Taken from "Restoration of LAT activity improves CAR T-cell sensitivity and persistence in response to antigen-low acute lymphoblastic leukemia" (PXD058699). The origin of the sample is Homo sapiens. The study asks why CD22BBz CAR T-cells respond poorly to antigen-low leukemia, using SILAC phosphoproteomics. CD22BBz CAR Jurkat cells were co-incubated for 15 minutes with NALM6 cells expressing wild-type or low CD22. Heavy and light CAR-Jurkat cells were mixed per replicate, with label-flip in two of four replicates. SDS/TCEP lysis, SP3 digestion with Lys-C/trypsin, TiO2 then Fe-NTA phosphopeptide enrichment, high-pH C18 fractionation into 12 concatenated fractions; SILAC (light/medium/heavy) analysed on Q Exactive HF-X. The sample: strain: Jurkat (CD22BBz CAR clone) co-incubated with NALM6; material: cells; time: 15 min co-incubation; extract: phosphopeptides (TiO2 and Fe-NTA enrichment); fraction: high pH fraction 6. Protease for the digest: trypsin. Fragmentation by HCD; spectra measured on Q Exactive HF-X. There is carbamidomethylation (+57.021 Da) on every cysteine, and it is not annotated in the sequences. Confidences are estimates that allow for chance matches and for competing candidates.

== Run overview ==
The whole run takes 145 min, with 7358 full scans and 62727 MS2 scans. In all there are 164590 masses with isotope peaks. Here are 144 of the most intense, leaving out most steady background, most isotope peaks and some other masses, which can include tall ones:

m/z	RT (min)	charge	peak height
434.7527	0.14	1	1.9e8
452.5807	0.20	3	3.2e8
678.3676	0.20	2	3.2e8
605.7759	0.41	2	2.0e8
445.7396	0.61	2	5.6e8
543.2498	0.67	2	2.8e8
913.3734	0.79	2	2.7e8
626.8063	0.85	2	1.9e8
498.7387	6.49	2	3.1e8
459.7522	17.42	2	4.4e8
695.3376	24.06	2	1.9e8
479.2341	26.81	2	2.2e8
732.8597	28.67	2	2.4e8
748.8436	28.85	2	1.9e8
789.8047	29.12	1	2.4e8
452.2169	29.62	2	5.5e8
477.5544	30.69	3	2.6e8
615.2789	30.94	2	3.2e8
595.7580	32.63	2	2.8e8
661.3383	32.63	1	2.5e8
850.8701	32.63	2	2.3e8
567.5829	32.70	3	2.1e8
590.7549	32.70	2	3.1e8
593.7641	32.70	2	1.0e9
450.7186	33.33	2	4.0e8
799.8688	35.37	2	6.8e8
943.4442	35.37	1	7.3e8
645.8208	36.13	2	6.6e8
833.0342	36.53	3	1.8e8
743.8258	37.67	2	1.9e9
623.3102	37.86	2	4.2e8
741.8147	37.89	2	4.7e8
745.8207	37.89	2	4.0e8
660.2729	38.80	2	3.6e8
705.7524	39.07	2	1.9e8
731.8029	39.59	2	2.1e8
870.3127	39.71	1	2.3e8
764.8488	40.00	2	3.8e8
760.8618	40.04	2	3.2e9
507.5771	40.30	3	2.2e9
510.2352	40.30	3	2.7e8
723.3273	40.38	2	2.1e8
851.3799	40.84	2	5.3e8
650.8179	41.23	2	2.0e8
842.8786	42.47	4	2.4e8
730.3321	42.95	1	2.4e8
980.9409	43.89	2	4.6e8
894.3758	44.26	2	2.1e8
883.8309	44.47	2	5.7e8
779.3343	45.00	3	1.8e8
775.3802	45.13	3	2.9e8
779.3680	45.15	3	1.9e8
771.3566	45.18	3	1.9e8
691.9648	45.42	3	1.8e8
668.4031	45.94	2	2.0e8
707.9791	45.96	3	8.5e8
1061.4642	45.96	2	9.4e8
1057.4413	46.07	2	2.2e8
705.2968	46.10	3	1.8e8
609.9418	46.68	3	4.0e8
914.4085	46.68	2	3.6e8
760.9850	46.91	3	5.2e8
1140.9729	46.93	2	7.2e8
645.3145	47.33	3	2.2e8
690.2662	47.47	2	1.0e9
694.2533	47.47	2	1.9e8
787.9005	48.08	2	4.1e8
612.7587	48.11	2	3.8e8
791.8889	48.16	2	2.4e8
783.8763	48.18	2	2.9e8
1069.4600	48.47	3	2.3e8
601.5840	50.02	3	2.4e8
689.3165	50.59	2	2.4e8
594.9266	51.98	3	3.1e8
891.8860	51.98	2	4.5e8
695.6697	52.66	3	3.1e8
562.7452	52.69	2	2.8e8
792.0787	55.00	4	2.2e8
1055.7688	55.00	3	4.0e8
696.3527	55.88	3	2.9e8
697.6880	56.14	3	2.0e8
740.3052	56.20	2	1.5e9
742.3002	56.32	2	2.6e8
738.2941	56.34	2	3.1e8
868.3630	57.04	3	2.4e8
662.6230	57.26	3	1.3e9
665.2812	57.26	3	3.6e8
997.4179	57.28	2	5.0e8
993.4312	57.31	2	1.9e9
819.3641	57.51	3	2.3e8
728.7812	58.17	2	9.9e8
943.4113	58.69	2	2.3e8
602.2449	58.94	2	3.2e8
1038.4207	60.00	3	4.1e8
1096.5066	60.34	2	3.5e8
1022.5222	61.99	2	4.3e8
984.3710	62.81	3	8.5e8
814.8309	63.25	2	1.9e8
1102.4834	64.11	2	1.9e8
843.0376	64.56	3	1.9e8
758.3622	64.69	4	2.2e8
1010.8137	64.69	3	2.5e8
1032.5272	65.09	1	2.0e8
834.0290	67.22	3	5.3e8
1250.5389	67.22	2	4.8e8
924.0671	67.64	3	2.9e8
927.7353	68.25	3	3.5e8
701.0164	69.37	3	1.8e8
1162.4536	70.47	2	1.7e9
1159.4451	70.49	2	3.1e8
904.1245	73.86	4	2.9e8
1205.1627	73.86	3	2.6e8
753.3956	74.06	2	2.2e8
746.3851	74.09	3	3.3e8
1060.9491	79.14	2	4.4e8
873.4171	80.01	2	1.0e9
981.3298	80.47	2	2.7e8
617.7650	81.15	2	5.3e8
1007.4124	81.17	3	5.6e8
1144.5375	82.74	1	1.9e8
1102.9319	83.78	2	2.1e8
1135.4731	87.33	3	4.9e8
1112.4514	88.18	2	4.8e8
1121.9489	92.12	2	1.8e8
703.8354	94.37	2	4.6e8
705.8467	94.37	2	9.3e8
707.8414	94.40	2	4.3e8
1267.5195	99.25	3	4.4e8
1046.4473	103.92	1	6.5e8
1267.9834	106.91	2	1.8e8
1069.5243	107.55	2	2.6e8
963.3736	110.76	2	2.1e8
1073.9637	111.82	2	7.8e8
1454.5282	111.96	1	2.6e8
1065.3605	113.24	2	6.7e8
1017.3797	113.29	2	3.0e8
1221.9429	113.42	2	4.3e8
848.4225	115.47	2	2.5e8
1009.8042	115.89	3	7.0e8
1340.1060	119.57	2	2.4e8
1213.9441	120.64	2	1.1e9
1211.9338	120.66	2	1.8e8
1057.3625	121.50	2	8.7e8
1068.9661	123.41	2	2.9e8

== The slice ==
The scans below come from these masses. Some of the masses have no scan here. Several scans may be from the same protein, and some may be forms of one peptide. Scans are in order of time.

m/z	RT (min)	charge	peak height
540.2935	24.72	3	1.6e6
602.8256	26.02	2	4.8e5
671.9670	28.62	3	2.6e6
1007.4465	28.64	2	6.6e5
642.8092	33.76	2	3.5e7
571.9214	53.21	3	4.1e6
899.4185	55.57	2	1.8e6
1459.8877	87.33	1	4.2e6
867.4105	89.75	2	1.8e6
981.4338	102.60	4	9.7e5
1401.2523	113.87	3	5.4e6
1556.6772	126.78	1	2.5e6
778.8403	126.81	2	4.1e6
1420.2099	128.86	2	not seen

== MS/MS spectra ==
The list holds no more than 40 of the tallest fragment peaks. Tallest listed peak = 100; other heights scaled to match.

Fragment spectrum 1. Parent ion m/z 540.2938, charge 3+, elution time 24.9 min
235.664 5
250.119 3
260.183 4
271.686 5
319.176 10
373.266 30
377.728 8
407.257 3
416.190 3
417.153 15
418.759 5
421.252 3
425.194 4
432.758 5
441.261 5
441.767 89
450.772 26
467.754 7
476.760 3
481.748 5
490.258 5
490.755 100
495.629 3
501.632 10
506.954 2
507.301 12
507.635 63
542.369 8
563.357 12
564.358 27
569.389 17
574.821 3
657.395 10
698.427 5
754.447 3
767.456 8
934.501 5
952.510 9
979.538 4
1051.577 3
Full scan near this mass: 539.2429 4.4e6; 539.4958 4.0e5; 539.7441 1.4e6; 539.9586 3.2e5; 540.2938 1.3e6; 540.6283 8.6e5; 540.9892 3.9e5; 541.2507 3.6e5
Annotation:
235.664 b4++
260.183 b2
271.686 y4++
373.266 b3
377.728 y6++
432.758 b8-H3PO4++
476.760 y8-H3PO4++
481.748 b8++
507.635 precursor-H3PO4+++
542.369 y4
569.389 b5
574.821 y10-H3PO4++
657.395 y5
698.427 b6
754.447 y6
767.456 b7-H3PO4
952.510 y8-H3PO4
979.538 b9-H3PO4
1051.577 y9-H3PO4
Best match: R[+6.0201]PLPVES[+79.9663]PDTQR[+6.0201]K[+4.0251] (confident)
Protein: Krueppel-like factor 3 (KLF3, P57682)

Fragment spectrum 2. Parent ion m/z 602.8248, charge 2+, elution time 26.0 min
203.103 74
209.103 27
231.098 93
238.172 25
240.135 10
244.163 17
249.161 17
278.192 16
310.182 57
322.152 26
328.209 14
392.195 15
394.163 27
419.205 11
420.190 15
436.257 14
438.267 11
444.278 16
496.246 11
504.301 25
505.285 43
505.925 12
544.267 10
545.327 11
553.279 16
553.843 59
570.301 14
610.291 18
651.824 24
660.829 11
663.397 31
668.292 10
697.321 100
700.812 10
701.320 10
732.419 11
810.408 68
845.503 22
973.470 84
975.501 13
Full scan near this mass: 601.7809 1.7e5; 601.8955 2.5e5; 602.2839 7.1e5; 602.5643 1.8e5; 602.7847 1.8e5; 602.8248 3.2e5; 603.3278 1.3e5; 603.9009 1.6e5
Annotation:
238.172 y2
244.163 b2-H2O
444.278 b4-H3PO4
553.843 precursor-H3PO4++
663.397 y7
732.419 y8-H3PO4
845.503 y9-H3PO4
Best match: K[+4.0251]ELS[+79.9663]PAGSISK[+4.0251] (probable)
Protein: Poly(A)-specific ribonuclease PARN (PARN, O95453)

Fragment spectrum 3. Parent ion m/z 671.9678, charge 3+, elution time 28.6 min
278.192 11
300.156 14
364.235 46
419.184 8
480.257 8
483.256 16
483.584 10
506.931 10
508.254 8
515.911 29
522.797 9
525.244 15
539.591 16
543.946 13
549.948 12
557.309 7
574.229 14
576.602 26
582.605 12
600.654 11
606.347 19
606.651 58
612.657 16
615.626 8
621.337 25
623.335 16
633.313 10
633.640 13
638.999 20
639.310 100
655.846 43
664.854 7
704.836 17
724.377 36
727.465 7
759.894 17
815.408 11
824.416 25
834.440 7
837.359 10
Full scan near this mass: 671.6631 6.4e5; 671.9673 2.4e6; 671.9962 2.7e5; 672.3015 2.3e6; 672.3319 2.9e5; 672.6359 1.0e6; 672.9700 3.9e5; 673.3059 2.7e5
Annotation:
278.192 y2
300.156 b3
364.235 y6++
480.257 a5
508.254 b5
522.797 y9++
557.309 y10-H3PO4++
621.337 y12-H3PO4++
639.310 precursor-H3PO4+++
704.836 y13-H3PO4++
727.465 y6
Best match: AVEAHS[+79.9663]GAS[+79.9663]TTDSSLR[+6.0201]PR[+6.0201] (probable)
Protein: Sphingosine 1-phosphate receptor 4 (S1PR4, O95977)

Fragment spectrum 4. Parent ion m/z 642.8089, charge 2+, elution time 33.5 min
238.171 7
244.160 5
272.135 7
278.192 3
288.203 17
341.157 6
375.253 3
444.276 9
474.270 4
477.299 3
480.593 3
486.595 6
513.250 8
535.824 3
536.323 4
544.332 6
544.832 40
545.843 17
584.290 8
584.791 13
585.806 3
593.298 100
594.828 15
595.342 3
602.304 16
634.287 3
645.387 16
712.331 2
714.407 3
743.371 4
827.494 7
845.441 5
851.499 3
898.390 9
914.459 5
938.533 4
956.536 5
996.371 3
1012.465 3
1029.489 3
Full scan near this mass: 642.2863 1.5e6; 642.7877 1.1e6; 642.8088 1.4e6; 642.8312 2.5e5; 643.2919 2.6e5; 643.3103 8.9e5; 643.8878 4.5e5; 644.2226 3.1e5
Annotation:
238.171 y2
244.160 b2-H2O
375.253 b3
444.276 b4-H3PO4
477.299 y5-H3PO4
634.287 precursor-NH3++
645.387 y7-H3PO4
743.371 y7
Best match: K[+4.0251]ELS[+79.9663]PAGS[+79.9663]ISK[+4.0251] (likely); else K[+4.0251]ELS[+79.9663]PAGSIS[+79.9663]K[+4.0251] (unlikely)
Protein: Poly(A)-specific ribonuclease PARN (PARN, O95453)

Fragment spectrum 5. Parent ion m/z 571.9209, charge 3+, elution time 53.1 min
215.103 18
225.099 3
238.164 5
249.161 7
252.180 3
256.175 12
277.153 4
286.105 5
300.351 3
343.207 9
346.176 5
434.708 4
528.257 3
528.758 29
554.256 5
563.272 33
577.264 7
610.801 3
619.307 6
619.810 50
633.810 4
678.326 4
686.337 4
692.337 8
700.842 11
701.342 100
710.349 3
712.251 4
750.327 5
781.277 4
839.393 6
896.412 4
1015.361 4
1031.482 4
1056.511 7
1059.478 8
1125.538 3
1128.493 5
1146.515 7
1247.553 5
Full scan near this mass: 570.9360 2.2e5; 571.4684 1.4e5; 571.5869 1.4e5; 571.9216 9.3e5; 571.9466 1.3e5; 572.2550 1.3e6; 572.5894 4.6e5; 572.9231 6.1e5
Annotation:
434.708 y7++
554.256 b9++
1031.482 y8
Best match: M[+15.9949]AEFTSYK[+4.0251]ETAS[+79.9663]SR[+6.0201] (unlikely); else M[+15.9949]AEFTSYK[+4.0251]ETASS[+79.9663]R[+6.0201] (unlikely); else M[+15.9949]AEFTSYK[+4.0251]ET[+79.9663]ASSR[+6.0201] (unlikely)
Protein: Leucine zipper protein 1 (LUZP1, Q86V48), if the peptide is right

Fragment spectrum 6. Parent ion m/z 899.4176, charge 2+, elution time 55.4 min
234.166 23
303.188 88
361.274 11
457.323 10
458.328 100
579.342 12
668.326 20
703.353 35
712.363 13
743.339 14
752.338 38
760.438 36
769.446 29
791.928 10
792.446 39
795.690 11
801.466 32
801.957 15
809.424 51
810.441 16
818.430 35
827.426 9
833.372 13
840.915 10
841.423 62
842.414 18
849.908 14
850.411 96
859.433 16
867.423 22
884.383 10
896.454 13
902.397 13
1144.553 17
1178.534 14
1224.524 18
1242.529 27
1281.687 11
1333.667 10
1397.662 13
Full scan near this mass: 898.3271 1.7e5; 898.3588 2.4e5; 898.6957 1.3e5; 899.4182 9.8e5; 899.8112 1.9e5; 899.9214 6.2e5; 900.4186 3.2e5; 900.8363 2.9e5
Annotation:
234.166 b2
303.188 b3-H3PO4
361.274 y3
458.328 y4
668.326 b6
712.363 y6
867.423 precursor-CH4SO++
884.383 b8-H2O
896.454 y8
902.397 b8
1242.529 b12-H3PO4
1333.667 y13-CH4SO
1397.662 y13
Best match: R[+6.0201]AS[+79.9663]PGLSM[+15.9949]PSSS[+79.9663]PPIK[+4.0251] (likely); else R[+6.0201]AS[+79.9663]PGLSM[+15.9949]PSS[+79.9663]SPPIK[+4.0251] (unlikely)
Protein: Krueppel-like factor 3 (KLF3, P57682)

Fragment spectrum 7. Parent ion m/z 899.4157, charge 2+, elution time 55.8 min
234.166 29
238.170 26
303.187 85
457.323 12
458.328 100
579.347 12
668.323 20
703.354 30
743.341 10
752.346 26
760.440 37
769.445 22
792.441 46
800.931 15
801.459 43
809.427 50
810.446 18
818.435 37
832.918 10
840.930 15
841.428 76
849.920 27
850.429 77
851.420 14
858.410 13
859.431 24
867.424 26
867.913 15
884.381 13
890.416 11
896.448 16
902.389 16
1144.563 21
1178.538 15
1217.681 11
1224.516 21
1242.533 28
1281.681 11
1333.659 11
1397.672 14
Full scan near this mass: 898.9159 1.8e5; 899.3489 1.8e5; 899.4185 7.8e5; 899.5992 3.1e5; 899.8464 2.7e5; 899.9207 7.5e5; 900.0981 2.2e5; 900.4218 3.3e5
Annotation:
234.166 b2
303.187 b3-H3PO4
458.328 y4
668.323 b6
850.429 precursor-H3PO4++
867.424 precursor-CH4SO++
884.381 b8-H2O
890.416 precursor-H2O++
896.448 y8
902.389 b8
1242.533 b12-H3PO4
1397.672 y13
Best match: R[+6.0201]AS[+79.9663]PGLSM[+15.9949]PSSS[+79.9663]PPIK[+4.0251] (possible); else R[+6.0201]AS[+79.9663]PGLSM[+15.9949]PSS[+79.9663]SPPIK[+4.0251] (unlikely); else R[+6.0201]AS[+79.9663]PGLSM[+15.9949]PS[+79.9663]SSPPIK[+4.0251] (unlikely)
Protein: Krueppel-like factor 3 (KLF3, P57682), if the peptide is right

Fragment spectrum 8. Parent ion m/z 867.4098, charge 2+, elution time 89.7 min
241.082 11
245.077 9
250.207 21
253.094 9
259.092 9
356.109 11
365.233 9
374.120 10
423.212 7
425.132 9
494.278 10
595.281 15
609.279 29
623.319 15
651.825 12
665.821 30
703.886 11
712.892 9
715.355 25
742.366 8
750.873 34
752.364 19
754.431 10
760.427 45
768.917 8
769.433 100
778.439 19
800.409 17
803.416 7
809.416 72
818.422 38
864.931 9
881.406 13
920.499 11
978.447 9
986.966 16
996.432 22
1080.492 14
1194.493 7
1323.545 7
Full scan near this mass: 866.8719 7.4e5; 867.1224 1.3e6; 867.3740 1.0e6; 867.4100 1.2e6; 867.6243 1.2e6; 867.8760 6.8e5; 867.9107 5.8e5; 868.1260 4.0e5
Annotation:
423.212 b3
818.422 precursor-H3PO4++
920.499 b8
996.432 y8-H2O
Best match: MR[+6.0201]EPLSSIS[+79.9663]SVR[+6.0201]S[+79.9663]I (unlikely); else MR[+6.0201]EPLSSIS[+79.9663]S[+79.9663]VR[+6.0201]SI (unlikely); else MR[+6.0201]EPLSSISS[+79.9663]VR[+6.0201]S[+79.9663]I (unlikely)
Protein: Sphingosine 1-phosphate receptor 4 (S1PR4, O95977), if the peptide is right

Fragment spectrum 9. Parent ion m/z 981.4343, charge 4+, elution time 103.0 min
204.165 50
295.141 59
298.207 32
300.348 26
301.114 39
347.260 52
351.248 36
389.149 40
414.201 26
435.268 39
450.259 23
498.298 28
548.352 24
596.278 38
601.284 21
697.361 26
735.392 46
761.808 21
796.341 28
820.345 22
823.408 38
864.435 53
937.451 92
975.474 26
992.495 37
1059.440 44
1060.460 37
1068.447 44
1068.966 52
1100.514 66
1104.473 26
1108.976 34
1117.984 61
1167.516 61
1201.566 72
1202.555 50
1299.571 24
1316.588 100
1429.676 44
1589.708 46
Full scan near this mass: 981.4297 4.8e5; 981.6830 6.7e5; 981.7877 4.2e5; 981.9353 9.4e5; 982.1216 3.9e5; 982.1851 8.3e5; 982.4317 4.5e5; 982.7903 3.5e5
Annotation: none
Best match: no reliable match

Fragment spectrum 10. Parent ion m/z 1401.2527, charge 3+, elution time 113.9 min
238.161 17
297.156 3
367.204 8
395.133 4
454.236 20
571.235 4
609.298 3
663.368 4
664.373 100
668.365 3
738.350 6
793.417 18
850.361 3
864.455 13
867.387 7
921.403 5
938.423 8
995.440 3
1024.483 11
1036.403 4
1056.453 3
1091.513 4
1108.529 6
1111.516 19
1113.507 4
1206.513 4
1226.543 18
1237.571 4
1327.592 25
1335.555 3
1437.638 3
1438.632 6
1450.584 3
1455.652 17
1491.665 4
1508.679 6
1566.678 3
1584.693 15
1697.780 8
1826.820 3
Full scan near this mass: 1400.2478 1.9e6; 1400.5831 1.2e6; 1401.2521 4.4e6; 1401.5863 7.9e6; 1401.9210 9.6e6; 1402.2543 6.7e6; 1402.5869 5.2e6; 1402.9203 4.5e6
Annotation:
238.161 y2
297.156 b3-H3PO4
367.204 y3
395.133 b3
454.236 y4
571.235 int PSQEE
609.298 b6-H3PO4
664.373 y6
738.350 b7-H3PO4
793.417 y7
864.455 y8
867.387 b8-H3PO4
938.423 b9-H3PO4
995.440 b10-H3PO4
1024.483 y9
1036.403 b9
1056.453 y19-H3PO4++
1108.529 b11-H3PO4
1111.516 y10
1206.513 b11
1226.543 y11
1237.571 b12-H3PO4
1327.592 y12
1335.555 b12
1437.638 y13-H2O
1438.632 y13-NH3
1450.584 b13
1455.652 y13
1508.679 b15-H3PO4
1566.678 y14-H2O
1584.693 y14
1697.780 y15
1826.820 y16
Best match: NLS[+79.9663]PSQEEAGLEDGVSGEIS[+79.9663]DTELEQTDSCAEPLSEGR[+6.0201] (possible); else NLS[+79.9663]PSQEEAGLEDGVS[+79.9663]GEISDTELEQTDSCAEPLSEGR[+6.0201] (unlikely); else NLS[+79.9663]PSQEEAGLEDGVSGEISDT[+79.9663]ELEQTDSCAEPLSEGR[+6.0201] (unlikely)
Protein: Poly(A)-specific ribonuclease PARN (PARN, O95453)

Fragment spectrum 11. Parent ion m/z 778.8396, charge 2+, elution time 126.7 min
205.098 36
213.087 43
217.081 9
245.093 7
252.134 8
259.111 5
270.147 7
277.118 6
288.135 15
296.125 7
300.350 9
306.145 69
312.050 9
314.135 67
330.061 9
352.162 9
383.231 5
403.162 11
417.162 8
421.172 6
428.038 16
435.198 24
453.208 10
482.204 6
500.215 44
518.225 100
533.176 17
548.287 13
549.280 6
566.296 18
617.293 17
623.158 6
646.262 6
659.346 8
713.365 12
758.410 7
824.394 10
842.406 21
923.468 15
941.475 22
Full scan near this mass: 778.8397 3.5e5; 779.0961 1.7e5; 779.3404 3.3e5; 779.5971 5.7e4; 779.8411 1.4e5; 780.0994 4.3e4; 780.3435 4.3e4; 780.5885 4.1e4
Annotation:
205.098 y1
213.087 int PD
217.081 int DT
252.134 int PAT-H2O
270.147 int PAT
277.118 int FE
288.135 y2-H2O
296.125 int PDT-H2O
306.145 y2
314.135 int PDT
352.162 b4-H3PO4
383.231 int PATL
403.162 y3-H2O
421.172 y3
453.208 b5-H3PO4
500.215 y4-H2O
518.225 y4
533.176 b5-H2O
566.296 b6-H3PO4
617.293 y5
646.262 b6-H2O
713.365 b7-H3PO4
842.406 b8-H3PO4
941.475 b9-H3PO4
Best match: NS[+79.9663]PATLFEVPDTW (confident)
Protein: Poly(A)-specific ribonuclease PARN (PARN, O95453)

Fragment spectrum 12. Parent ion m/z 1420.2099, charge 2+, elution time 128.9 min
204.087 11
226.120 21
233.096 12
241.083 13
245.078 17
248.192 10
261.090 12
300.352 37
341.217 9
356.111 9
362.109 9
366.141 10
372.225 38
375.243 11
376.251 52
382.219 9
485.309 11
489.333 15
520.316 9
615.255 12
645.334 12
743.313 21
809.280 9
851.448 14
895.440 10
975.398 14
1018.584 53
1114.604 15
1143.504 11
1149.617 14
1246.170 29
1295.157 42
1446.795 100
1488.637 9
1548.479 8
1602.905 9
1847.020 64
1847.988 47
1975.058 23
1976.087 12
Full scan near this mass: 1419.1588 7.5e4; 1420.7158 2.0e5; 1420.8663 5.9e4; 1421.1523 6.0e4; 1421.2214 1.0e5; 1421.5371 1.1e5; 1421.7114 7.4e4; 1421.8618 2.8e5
Annotation:
226.120 int QP
233.096 b2-H2O
362.109 int PPS[+79.9663]
615.255 int PPS[+79.9663]PGV
895.440 b9-H3PO4
975.398 b9-H2O
1018.584 y10
1114.604 y22++
1149.617 y11
1246.170 y25-H3PO4++
1295.157 y25++
1446.795 y14
1847.020 y18
1975.058 y19
Best match: YSPPS[+79.9663]PGVQPFGVPLSMPPVMAAALSR[+6.0201] (probable); else YS[+79.9663]PPSPGVQPFGVPLSMPPVMAAALSR[+6.0201] (unlikely)
Protein: Krueppel-like factor 3 (KLF3, P57682)

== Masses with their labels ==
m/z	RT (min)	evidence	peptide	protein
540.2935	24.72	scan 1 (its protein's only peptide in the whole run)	R[+6.0201]PLPVES[+79.9663]PDTQR[+6.0201]K[+4.0251]	KLF3 (rests on one peptide)
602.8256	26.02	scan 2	K[+4.0251]ELS[+79.9663]PAGSISK[+4.0251]	PARN
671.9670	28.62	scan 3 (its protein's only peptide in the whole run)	AVEAHS[+79.9663]GAS[+79.9663]TTDSSLR[+6.0201]PR[+6.0201]	S1PR4 (rests on one peptide)
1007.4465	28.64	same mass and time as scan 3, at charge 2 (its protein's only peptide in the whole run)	AVEAHS[+79.9663]GAS[+79.9663]TTDSSLR[+6.0201]PR[+6.0201]	S1PR4 (rests on one peptide)
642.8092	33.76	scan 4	K[+4.0251]ELS[+79.9663]PAGS[+79.9663]ISK[+4.0251] (site uncertain)	PARN
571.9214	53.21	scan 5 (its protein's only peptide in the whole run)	M[+15.9949]AEFTSYK[+4.0251]ETAS[+79.9663]SR[+6.0201] (only a guess)	LUZP1, if the peptide is right (rests on one peptide)
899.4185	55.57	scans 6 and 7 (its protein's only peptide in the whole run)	R[+6.0201]AS[+79.9663]PGLSM[+15.9949]PSSS[+79.9663]PPIK[+4.0251] (site uncertain)	KLF3 (rests on one peptide)
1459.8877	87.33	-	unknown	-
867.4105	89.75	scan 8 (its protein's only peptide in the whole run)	MR[+6.0201]EPLSSIS[+79.9663]SVR[+6.0201]S[+79.9663]I (only a guess)	S1PR4, if the peptide is right (rests on one peptide)
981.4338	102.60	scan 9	unknown	-
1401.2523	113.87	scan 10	NLS[+79.9663]PSQEEAGLEDGVSGEIS[+79.9663]DTELEQTDSCAEPLSEGR[+6.0201] (site uncertain)	PARN
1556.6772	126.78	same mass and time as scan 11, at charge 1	NS[+79.9663]PATLFEVPDTW	PARN
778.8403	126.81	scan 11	NS[+79.9663]PATLFEVPDTW	PARN
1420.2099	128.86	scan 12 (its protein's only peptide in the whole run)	YSPPS[+79.9663]PGVQPFGVPLSMPPVMAAALSR[+6.0201] (site uncertain)	KLF3 (rests on one peptide)

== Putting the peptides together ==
- Scans 1, 6 and 12: 3 peptides of Krueppel-like factor 3 (KLF3, P57682). These scans cover residues 90-105, 107-133 and 244-256 of its 345 residues. Scan 7 may belong here too.
- Scans 2, 4, 10 and 11: 3 peptides of Poly(A)-specific ribonuclease PARN (PARN, O95453). These scans cover residues 568-605 and 616-639 of its 639 residues.